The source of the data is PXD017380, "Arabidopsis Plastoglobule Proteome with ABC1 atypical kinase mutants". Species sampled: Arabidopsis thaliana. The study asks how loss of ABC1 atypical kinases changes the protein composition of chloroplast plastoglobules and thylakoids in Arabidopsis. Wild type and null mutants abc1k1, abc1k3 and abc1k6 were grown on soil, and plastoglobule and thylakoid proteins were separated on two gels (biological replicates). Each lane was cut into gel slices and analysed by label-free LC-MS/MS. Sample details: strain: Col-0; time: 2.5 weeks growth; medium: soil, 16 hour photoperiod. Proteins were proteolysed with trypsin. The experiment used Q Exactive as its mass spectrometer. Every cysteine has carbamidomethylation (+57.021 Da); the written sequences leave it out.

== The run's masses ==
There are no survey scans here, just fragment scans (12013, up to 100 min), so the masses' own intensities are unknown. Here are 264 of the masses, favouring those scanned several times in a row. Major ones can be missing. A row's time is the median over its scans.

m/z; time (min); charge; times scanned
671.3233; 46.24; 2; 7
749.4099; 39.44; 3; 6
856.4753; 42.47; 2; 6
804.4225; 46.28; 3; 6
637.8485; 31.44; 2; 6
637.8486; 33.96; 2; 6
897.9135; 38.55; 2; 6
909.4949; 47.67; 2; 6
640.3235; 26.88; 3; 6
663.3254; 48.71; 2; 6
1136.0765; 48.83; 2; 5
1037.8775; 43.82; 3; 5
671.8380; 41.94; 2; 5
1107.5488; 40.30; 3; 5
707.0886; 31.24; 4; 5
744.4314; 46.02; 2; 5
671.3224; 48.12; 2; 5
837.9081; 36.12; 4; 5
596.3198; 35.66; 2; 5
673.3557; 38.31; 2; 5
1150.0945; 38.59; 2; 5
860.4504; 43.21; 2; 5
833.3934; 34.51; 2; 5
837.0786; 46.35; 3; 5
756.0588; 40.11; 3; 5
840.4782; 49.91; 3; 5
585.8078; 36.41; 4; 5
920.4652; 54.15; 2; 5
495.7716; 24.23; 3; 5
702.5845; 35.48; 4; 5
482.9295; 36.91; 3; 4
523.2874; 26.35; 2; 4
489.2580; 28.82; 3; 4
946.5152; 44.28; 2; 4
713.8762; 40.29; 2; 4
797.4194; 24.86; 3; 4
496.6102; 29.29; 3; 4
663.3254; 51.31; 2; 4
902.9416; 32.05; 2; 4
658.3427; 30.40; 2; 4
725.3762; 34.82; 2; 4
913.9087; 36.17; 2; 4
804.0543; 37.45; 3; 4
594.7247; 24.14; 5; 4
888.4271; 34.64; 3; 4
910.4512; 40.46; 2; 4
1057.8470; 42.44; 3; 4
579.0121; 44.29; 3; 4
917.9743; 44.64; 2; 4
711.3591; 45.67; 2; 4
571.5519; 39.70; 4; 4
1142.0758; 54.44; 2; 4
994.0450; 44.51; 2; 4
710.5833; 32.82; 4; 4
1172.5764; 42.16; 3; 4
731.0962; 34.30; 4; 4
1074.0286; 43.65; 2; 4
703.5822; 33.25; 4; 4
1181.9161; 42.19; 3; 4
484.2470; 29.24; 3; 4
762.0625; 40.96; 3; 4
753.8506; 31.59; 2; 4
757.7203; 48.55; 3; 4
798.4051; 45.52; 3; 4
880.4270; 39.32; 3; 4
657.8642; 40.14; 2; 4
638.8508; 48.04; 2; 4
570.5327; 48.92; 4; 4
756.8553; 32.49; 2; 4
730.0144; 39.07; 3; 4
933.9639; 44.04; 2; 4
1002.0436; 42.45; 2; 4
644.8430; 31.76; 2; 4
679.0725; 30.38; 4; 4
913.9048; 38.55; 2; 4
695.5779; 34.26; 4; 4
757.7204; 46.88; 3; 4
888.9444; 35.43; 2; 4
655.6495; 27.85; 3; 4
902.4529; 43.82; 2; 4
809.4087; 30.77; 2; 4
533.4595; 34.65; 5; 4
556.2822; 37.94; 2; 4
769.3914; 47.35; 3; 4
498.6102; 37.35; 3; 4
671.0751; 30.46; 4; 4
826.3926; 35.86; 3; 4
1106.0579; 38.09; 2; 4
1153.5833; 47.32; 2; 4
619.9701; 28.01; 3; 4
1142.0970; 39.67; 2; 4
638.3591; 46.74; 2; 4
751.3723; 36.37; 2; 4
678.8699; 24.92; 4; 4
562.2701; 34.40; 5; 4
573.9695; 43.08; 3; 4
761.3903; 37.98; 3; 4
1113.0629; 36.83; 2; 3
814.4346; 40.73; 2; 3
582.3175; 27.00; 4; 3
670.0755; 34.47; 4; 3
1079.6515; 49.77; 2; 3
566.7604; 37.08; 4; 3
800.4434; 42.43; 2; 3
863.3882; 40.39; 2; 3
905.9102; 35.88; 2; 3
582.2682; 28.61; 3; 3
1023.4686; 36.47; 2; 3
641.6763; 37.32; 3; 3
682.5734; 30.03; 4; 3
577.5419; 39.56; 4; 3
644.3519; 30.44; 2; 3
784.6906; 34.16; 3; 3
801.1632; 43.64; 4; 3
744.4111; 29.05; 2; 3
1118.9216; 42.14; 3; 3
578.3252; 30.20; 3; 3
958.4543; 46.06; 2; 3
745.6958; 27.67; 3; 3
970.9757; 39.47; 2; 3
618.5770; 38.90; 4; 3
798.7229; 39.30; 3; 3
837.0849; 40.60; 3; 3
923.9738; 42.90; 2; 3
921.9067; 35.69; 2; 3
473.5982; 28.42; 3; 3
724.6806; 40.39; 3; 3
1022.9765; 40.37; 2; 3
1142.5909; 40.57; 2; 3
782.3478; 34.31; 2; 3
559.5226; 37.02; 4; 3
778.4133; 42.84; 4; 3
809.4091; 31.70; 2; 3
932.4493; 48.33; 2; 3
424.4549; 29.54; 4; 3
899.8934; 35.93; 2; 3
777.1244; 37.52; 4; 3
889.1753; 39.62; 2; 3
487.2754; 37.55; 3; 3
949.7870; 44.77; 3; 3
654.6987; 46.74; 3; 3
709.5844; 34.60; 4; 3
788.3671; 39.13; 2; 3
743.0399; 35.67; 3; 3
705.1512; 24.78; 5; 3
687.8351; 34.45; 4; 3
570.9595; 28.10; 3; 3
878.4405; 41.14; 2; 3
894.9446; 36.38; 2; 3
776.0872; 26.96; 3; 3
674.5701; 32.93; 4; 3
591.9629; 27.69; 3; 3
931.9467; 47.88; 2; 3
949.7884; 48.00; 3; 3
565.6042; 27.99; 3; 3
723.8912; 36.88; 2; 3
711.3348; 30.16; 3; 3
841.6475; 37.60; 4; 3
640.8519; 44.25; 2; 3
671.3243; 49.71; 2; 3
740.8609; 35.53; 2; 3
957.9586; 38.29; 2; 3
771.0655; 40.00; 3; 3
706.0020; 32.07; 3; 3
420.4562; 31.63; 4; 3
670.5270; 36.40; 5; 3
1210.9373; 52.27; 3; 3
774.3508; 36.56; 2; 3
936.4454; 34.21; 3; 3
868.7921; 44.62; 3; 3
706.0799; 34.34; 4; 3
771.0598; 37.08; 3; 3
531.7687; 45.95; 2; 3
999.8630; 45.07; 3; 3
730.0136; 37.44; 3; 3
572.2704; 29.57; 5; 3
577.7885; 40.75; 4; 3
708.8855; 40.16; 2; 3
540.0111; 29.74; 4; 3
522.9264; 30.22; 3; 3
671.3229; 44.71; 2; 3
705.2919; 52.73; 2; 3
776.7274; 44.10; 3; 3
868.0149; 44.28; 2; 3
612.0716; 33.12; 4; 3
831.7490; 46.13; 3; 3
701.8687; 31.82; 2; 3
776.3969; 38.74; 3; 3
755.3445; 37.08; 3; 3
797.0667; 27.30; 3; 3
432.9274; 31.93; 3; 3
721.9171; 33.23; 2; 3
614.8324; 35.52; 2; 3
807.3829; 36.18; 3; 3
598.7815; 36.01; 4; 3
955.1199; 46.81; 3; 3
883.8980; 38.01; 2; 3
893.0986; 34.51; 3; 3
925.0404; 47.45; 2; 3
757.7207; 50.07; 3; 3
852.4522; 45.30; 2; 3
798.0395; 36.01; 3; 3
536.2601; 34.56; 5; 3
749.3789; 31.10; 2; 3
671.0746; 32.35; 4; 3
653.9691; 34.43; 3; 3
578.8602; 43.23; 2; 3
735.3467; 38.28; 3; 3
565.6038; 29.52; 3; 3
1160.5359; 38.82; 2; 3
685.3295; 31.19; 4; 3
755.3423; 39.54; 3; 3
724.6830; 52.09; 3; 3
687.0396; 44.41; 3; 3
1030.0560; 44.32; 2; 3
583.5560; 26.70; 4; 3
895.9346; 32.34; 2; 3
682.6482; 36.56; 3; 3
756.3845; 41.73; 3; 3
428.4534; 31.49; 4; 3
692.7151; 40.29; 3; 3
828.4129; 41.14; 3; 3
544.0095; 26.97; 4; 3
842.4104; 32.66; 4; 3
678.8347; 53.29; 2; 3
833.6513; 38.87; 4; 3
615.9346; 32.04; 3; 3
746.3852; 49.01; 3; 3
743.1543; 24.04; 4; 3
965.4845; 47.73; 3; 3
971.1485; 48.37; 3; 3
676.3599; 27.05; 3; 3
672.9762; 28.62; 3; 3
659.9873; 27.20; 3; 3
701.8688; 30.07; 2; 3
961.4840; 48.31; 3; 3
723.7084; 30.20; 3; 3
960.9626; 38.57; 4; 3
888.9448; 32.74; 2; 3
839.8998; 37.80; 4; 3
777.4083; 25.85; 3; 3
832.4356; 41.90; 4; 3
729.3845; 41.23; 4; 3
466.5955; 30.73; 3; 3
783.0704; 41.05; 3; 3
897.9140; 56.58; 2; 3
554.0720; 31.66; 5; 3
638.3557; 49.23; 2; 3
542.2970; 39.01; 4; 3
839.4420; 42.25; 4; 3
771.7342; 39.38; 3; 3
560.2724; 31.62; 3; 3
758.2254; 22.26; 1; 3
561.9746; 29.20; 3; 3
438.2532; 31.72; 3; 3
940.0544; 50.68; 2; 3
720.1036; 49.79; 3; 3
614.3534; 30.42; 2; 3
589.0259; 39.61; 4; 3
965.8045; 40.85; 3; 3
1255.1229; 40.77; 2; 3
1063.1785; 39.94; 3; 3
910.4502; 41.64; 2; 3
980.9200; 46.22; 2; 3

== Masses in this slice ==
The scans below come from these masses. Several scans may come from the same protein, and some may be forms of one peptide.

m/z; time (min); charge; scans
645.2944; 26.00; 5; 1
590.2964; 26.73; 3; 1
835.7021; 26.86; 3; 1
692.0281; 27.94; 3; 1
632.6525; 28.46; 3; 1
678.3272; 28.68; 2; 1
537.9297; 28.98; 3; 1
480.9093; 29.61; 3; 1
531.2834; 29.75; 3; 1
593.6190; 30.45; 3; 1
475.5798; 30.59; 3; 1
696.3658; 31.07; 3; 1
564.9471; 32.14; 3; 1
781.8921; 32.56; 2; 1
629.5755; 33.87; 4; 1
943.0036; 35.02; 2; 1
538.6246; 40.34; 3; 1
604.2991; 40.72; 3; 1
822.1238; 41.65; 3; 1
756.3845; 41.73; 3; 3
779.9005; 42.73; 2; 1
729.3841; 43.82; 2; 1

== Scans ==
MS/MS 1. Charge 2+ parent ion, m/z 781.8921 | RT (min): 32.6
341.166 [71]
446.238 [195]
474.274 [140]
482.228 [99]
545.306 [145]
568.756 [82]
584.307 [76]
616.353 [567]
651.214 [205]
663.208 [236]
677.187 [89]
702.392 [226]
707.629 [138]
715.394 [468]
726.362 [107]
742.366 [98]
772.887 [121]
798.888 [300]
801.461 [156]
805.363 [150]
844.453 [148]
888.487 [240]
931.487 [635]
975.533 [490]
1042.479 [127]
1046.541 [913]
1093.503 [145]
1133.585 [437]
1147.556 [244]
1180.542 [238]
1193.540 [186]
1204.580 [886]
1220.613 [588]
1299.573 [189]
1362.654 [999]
Sequences that fit:
1. SIGTGTDSEVAALGER (0.99)
What each peak is: 474.27 y4, 545.31 y5, 616.35 y6, 844.45 y8, 931.49 y9, 1147.56 y11, 1204.58 y12, 1362.65 y14, 772.89 p-H2O^2

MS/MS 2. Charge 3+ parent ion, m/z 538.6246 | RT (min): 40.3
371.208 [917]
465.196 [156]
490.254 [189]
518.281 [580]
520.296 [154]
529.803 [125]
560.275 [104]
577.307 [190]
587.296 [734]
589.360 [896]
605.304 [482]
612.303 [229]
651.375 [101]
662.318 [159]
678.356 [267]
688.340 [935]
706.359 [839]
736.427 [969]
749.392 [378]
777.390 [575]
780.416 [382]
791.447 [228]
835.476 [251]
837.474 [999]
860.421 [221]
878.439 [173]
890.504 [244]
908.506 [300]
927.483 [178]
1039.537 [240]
Sequences that fit:
1. RVDFSTATFTDILK (0.99)
What each peak is: 589.36 y5, 736.43 y6, 837.47 y7, 908.51 y8, 371.21 b3, 518.28 b4, 605.30 b5, 706.36 b6, 777.39 b7, 878.44 b8, 890.50 y8-H2O, 587.30 b5-H2O, 688.34 b6-H2O, 860.42 b8-H2O, 577.31 a5, 678.36 a6, 749.39 a7, 465.20 internal TFTD

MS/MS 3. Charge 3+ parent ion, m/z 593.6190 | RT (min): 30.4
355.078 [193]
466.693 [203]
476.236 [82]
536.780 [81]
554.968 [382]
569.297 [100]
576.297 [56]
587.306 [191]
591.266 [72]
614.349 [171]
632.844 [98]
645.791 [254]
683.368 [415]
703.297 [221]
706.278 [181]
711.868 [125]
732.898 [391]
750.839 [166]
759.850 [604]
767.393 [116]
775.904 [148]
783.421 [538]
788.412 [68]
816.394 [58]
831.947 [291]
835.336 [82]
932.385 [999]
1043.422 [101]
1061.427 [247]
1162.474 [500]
Sequences that fit:
1. FLLDKTEPEDDEAEK (0.99)
What each peak is: 476.24 y4, 591.27 y5, 706.28 y6, 835.34 y7, 932.39 y8, 466.69 y8^2, 1061.43 y9, 1162.47 y10, 645.79 y11^2, 703.30 y12^2, 759.85 y13^2, 816.39 y14^2, 1043.42 y9-H2O, 750.84 y13-H2O^2

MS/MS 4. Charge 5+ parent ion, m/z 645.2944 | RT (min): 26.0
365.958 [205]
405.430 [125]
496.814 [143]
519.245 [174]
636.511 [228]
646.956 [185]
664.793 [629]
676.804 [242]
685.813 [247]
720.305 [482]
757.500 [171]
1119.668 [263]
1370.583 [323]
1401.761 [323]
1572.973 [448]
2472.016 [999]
Sequences that fit:
1. AHEYVSVHGSSSEPDALQPGHTTSNDGSEAR (0.60)
What each peak is: 519.25 y5, 664.79 y13^2, 1370.58 b13, 685.81 b13^2, 720.31 y14-NH3^2, 676.80 b13-H2O^2

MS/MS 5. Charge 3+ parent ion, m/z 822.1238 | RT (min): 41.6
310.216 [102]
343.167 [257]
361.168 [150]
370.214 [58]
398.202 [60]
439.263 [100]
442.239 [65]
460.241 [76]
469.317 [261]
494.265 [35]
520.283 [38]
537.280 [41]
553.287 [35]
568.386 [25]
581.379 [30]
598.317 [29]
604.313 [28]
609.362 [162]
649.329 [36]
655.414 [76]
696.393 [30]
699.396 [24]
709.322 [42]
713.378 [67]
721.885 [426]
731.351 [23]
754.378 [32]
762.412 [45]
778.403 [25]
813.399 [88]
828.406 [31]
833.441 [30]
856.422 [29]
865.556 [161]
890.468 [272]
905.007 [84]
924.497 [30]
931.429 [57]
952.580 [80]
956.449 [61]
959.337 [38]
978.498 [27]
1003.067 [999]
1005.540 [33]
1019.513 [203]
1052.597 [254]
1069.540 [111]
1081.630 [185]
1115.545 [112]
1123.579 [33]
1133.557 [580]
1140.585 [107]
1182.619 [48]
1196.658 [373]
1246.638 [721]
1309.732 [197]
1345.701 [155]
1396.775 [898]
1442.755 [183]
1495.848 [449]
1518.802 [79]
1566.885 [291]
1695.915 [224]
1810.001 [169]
Sequences that fit:
1. SSSVVPVLEAVSLDESPISVPKPK (0.99)
What each peak is: 469.32 y4, 568.39 y5, 655.41 y6, 865.56 y8, 952.58 y9, 1081.63 y10, 1196.66 y11, 1309.73 y12, 1396.78 y13, 1495.85 y14, 1566.89 y15, 1695.92 y16, 905.01 y17^2, 1003.07 y19^2, 1052.60 y20^2, 361.17 b4, 460.24 b5, 343.17 b4-H2O, 310.22 internal PVL, 609.36 internal PVLEAV

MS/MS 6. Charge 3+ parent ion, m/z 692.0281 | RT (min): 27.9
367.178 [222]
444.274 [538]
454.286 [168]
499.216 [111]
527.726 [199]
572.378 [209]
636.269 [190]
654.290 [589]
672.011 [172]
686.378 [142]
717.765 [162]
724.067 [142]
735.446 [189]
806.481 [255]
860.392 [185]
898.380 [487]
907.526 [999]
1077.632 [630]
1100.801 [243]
Sequences that fit:
1. HPTGSSSPM[Oxidation]VGITAYKPLSK (0.90)
What each peak is: 444.27 y4, 572.38 y5, 735.45 y6, 806.48 y7, 907.53 y8, 1077.63 y10, 654.29 b7, 898.38 b9, 499.22 b10^2, 527.73 b11^2, 636.27 b7-H2O

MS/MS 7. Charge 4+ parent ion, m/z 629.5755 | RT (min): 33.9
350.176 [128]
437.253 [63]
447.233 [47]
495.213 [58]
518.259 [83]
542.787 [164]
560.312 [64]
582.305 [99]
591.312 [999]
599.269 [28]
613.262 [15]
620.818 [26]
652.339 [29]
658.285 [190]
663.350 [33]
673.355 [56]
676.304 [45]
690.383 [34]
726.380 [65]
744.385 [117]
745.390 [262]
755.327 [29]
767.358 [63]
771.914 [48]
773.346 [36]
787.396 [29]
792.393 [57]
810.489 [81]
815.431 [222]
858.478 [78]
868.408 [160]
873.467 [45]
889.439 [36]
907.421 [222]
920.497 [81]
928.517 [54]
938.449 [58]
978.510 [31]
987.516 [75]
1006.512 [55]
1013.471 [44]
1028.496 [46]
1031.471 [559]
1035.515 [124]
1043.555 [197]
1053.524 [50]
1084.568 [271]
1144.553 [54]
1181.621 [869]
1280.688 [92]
Sequences that fit:
1. DNPVSYPISYVVPPNKPEEDKK (0.90)
What each peak is: 873.47 y7, 987.52 y8, 1084.57 y9, 542.79 y9^2, 1181.62 y10, 591.31 y10^2, 1280.69 y11, 690.38 y12^2, 771.91 y13^2, 815.43 y14^2, 920.50 y16^2, 773.35 b7, 582.31 y10-H2O^2, 658.29 b6-H2O, 437.25 internal PPNK, 560.31 internal PISYV, 599.27 internal PEEDK, 663.35 internal PPNKPE

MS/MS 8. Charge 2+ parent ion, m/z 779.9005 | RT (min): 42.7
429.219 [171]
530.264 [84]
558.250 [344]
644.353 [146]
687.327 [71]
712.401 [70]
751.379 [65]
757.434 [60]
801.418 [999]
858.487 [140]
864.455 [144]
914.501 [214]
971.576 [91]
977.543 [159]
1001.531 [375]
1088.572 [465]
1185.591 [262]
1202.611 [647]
Sequences that fit:
1. GWLNSSLPW[Dioxidation]IEPK (0.85)
What each peak is: 801.42 y6, 914.50 y7, 1001.53 y8, 1088.57 y9, 1202.61 y10, 1185.59 y10-NH3

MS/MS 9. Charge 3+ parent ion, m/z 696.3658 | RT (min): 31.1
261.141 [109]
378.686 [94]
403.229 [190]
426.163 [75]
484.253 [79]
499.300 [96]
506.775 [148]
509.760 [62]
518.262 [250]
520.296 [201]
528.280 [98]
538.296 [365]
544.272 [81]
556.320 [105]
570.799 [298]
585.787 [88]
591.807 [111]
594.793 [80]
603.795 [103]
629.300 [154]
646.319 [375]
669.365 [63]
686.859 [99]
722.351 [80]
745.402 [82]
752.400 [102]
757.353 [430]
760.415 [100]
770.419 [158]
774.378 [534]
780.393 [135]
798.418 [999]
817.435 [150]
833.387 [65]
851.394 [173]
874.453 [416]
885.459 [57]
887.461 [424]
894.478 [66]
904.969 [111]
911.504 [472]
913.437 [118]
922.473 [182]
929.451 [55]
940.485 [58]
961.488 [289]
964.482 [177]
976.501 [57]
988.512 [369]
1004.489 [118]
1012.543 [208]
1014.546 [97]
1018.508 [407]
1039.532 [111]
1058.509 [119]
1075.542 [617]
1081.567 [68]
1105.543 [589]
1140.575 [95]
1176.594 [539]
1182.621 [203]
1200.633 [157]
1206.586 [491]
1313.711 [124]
Sequences that fit:
1. KNPPTPYITSTLQQDAANK (0.99)
What each peak is: 403.23 y4, 518.26 y5, 646.32 y6, 774.38 y7, 887.46 y8, 988.51 y9, 1075.54 y10, 1176.59 y11, 874.45 y16^2, 538.30 b5, 798.42 b7, 911.50 b8, 1012.54 b9, 506.78 b9^2, 1200.63 b11, 1313.71 b12, 629.30 y6-NH3, 757.35 y7-NH3, 378.69 y7-H2O^2, 1058.51 y10-NH3, 520.30 b5-H2O, 261.14 b5-NH3^2, 894.48 b8-NH3, 1081.57 b10-H2O, 1182.62 b11-H2O, 591.81 b11-H2O^2, 904.97 b17-H2O^2, 770.42 a7, 669.37 internal PPTPYI

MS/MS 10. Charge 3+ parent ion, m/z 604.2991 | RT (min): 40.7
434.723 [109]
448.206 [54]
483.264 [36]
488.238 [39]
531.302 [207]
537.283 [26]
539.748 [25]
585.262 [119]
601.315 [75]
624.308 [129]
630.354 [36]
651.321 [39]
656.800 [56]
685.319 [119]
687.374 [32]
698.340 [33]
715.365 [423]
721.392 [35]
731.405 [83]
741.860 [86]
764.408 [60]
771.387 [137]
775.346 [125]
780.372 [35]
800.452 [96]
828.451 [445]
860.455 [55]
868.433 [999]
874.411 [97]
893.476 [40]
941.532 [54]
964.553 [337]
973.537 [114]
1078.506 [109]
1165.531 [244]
Sequences that fit:
1. TNILGFSGFVW[Trp->Kynurenin]HGDEK (0.90)
What each peak is: 448.21 y4, 585.26 y5, 775.35 y6, 874.41 y7, 1078.51 y9, 539.75 y9^2, 1165.53 y10, 656.80 y11^2, 685.32 y12^2, 741.86 y13^2, 715.37 b7-H2O

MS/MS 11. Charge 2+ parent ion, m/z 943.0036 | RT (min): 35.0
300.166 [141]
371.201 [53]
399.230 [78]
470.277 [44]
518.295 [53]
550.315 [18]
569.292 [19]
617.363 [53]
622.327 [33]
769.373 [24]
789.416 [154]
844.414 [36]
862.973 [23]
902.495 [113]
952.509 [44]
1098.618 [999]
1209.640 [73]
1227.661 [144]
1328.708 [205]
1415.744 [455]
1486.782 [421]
Sequences that fit:
1. AEVVASTEPVIGDVNSGIK (0.99)
What each peak is: 518.30 y5, 617.36 y6, 789.42 y8, 902.50 y9, 1098.62 y11, 1227.66 y12, 1328.71 y13, 1415.74 y14, 1486.78 y15, 1209.64 y12-H2O, 769.37 b8-H2O

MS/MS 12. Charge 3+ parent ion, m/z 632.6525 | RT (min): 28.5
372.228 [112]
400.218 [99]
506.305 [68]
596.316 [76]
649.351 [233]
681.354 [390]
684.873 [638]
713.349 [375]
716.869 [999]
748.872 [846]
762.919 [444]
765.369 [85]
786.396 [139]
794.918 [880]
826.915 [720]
Sequences that fit:
1. SGVGVASM[Oxidation]GVM[Dioxidation]RPELVMK (0.15)
2. SGVGVASM[Oxidation]GVMRPELVM[Dioxidation]K (0.15)
3. SGVGVASMGVM[Dioxidation]RPELVM[Oxidation]K (0.05)
What each peak is, taking the likeliest candidate: 596.32 y10^2, 713.35 y12^2, 748.87 y13^2, 826.92 y15^2, 400.22 b5, 681.35 y12-CH4SO^2, 716.87 y13-CH4SO^2, 794.92 y15-CH4SO^2

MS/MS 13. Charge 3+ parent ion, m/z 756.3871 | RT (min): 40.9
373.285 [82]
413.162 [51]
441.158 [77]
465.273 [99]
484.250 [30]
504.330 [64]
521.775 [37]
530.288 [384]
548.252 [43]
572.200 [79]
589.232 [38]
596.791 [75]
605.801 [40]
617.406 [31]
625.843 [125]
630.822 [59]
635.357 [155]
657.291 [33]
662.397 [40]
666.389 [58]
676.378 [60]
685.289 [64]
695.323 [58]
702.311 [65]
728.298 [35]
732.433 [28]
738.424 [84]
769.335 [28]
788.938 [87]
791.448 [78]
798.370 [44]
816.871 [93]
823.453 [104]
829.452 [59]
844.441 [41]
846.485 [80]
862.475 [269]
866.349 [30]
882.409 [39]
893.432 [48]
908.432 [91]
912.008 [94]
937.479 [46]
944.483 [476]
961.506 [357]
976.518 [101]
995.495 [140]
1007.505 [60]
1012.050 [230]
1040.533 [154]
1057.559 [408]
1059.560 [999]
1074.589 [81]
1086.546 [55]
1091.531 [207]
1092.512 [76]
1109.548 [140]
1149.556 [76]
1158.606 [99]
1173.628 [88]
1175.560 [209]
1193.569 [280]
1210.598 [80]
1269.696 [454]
Sequences that fit: no confident match

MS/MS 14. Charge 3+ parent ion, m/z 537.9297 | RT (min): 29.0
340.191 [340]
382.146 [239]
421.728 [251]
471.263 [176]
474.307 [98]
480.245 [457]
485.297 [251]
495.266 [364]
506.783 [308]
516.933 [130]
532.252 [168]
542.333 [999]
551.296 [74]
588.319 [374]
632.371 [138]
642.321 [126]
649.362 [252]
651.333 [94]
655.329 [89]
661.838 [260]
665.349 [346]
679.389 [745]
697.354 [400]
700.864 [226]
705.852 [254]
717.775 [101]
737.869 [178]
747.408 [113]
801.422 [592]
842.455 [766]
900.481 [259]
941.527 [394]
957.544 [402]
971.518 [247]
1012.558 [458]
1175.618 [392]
Sequences that fit: no reliable match

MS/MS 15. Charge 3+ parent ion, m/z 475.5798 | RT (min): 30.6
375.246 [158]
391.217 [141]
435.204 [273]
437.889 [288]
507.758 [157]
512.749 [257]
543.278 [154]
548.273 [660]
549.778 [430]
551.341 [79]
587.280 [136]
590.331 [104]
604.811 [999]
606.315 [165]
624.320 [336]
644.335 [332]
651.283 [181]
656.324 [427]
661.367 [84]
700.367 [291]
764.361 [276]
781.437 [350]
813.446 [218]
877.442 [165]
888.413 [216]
Sequences that fit:
1. IPEAHILEM[Oxidation]AER (0.99)
What each peak is: 651.28 y5, 764.36 y6, 877.44 y7, 507.76 y8^2, 543.28 y9^2, 656.32 y11^2, 548.27 b5, 661.37 b6, 587.28 y5-CH4SO, 700.37 y6-CH4SO, 813.45 y7-CH4SO, 624.32 y11-CH4SO^2

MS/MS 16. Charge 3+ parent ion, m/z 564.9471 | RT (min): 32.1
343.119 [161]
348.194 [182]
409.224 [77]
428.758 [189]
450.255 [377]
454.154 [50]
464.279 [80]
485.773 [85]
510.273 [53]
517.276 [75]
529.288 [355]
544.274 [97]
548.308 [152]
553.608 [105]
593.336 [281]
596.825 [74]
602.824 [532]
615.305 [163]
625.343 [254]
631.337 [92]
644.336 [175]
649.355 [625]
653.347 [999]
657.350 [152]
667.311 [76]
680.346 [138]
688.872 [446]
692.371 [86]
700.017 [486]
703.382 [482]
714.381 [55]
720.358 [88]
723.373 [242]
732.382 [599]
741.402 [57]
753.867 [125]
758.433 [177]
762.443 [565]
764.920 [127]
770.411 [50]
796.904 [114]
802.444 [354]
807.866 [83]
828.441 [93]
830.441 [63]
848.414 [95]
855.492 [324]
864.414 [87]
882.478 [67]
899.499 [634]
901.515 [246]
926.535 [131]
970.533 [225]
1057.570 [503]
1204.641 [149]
Sequences that fit:
1. DNSATFSAHLTSLNSK (0.99)
What each peak is: 348.19 y3, 548.31 y5, 649.36 y6, 762.44 y7, 899.50 y8, 450.26 y8^2, 970.53 y9, 485.77 y9^2, 1057.57 y10, 529.29 y10^2, 1204.64 y11, 602.82 y11^2, 653.35 y12^2, 688.87 y13^2, 732.38 y14^2, 882.48 y8-NH3, 644.34 y12-H2O^2, 680.35 y13-NH3^2, 723.37 y14-H2O^2, 409.22 internal SAHL

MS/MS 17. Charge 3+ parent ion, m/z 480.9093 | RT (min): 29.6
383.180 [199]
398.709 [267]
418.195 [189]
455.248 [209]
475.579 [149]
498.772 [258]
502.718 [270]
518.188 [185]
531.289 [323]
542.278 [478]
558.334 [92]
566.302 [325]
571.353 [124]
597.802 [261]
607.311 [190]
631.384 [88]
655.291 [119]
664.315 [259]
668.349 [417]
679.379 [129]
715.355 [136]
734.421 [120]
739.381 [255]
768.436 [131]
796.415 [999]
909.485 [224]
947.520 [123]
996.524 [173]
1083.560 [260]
Sequences that fit:
1. LDESSLGAHLNER (0.99)
What each peak is: 531.29 y4, 668.35 y5, 739.38 y6, 796.42 y7, 398.71 y7^2, 909.49 y8, 455.25 y8^2, 996.52 y9, 498.77 y9^2, 1083.56 y10, 542.28 y10^2, 664.32 y12^2, 597.80 y11-H2O^2

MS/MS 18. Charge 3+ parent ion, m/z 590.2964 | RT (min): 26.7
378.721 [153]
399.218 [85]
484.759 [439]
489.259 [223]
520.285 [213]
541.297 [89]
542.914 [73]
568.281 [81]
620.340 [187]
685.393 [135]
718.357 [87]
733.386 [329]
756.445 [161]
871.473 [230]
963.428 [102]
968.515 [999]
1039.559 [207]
Sequences that fit:
1. STDPESIAPDAPRPTSK (0.90)
What each peak is: 685.39 y6, 756.45 y7, 378.72 y7^2, 871.47 y8, 968.52 y9, 484.76 y9^2, 1039.56 y10, 520.29 y10^2, 620.34 y12^2, 733.39 y14^2, 489.26 y14^3

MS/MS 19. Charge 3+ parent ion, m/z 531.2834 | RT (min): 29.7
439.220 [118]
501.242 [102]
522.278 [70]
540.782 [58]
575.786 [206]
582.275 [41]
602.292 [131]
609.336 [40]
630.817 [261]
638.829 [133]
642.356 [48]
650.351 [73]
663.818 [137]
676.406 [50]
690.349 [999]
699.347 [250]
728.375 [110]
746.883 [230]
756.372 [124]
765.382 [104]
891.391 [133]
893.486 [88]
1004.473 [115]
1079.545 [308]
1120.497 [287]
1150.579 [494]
Sequences that fit:
1. VITQAGEKDFQDLK (0.99)
What each peak is: 650.35 y5, 765.38 y6, 893.49 y7, 1079.55 y9, 1150.58 y10, 575.79 y10^2, 690.35 y12^2, 746.88 y13^2, 630.82 y11-H2O^2

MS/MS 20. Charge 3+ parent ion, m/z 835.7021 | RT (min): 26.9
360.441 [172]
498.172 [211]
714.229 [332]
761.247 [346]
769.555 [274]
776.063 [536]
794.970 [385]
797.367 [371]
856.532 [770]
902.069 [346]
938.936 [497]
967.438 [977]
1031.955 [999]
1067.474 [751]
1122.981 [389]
Sequences that fit:
1. ENQAEGPESEQDKLESADNETGK (0.60)
What each peak is: 938.94 y17^2, 967.44 y18^2, 1031.96 y19^2, 1067.47 y20^2, 1122.98 y21-NH3^2

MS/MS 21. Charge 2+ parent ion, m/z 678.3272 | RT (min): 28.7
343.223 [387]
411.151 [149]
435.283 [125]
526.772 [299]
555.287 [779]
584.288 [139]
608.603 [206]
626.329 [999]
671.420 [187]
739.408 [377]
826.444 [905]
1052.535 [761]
Relative to scan 18, the neutral mass is about 413.23 Da lighter. Shifted by that mass, divided by the ion's charge: scan 18's y9 to 555.29 (y5 here), y10 to 626.33 (y6 here), y14^2 to 526.77 (y10^2 here).
Sequences that fit:
1. STDPESIAPDAPR (0.99)
What each peak is: 555.29 y5, 626.33 y6, 739.41 y7, 826.44 y8, 1052.54 y10, 526.77 y10^2, 584.29 y11^2

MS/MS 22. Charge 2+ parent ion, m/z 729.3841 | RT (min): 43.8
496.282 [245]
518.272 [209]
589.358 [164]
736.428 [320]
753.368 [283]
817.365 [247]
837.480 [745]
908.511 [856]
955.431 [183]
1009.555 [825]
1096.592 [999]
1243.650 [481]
Against scan 2, this peptide measures about 156.10 Da lighter. Recurring here: that scan's y5, y6, y7 and y8.
Sequences that fit:
1. VDFSTATFTDILK (0.99)
What each peak is: 589.36 y5, 736.43 y6, 837.48 y7, 908.51 y8, 1009.56 y9, 1096.59 y10, 1243.65 y11, 496.28 y9-H2O^2

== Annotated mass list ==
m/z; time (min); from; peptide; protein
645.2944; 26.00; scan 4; AHEYVSVHGSSSEPDALQPGHTTSNDGSEAR (uncertain); Nucleoporin (F4JSP7), if the peptide is right
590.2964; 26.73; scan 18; STDPESIAPDAPRPTSK; CHLD
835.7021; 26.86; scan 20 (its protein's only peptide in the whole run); ENQAEGPESEQDKLESADNETGK (uncertain); RBM25, if the peptide is right (rests on one peptide)
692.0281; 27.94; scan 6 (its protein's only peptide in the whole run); HPTGSSSPM[Oxidation]VGITAYKPLSK; BIG (rests on one peptide)
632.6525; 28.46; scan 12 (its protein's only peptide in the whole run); SGVGVASM[Oxidation]GVM[Dioxidation]RPELVMK (only a guess); VHA-c2 (or a close relative), if the peptide is right (rests on one peptide)
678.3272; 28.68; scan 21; STDPESIAPDAPR; CHLD
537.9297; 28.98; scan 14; unlabelled; -
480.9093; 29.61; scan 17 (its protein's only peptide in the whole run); LDESSLGAHLNER; hypothetical protein (A0A7G2FJE9) (rests on one peptide)
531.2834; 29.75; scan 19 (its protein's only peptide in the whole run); VITQAGEKDFQDLK; TRAPPC8 (rests on one peptide)
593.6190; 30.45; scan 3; FLLDKTEPEDDEAEK; TPP2
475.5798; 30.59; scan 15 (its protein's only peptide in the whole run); IPEAHILEM[Oxidation]AER; TSN2 (rests on one peptide)
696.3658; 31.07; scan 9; KNPPTPYITSTLQQDAANK; DNA topoisomerase (F4JRX3)
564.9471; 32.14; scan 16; DNSATFSAHLTSLNSK; DNA topoisomerase (F4JRX3)
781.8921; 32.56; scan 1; SIGTGTDSEVAALGER; Nucleoporin (F4JSP7)
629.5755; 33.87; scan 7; DNPVSYPISYVVPPNKPEEDKK; TPP2
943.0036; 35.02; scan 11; AEVVASTEPVIGDVNSGIK; DNA topoisomerase (F4JRX3)
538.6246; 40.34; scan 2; RVDFSTATFTDILK; DEK3
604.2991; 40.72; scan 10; TNILGFSGFVW[Trp->Kynurenin]HGDEK; DEK3
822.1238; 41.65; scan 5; SSSVVPVLEAVSLDESPISVPKPK; DNA topoisomerase (F4JRX3)
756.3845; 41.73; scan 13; unlabelled; -
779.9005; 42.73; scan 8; GWLNSSLPW[Dioxidation]IEPK; STR4
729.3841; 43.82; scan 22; VDFSTATFTDILK; DEK3

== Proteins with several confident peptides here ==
- Scans 2, 10 and 22: 3 peptides of DEK domain-containing chromatin-associated protein 3 (DEK3, Q9SUA1). These scans cover residues 390-405 and 692-705 of its 763 residues.
- Scans 3 and 7: 2 peptides of Tripeptidyl-peptidase 2 (TPP2, F4JVN6). These scans cover residues 1108-1129 and 1230-1244 of its 1380 residues.
- Scans 5, 9, 11 and 16: 4 peptides of DNA topoisomerase (At4g31210, F4JRX3). These scans cover residues 153-171, 372-395, 677-692 and 729-747 of its 1284 residues.
- Scans 18 and 21: 2 peptides of Magnesium-chelatase subunit ChlD, chloroplastic (CHLD, Q9SJE1). These scans cover residues 673-689 of its 760 residues.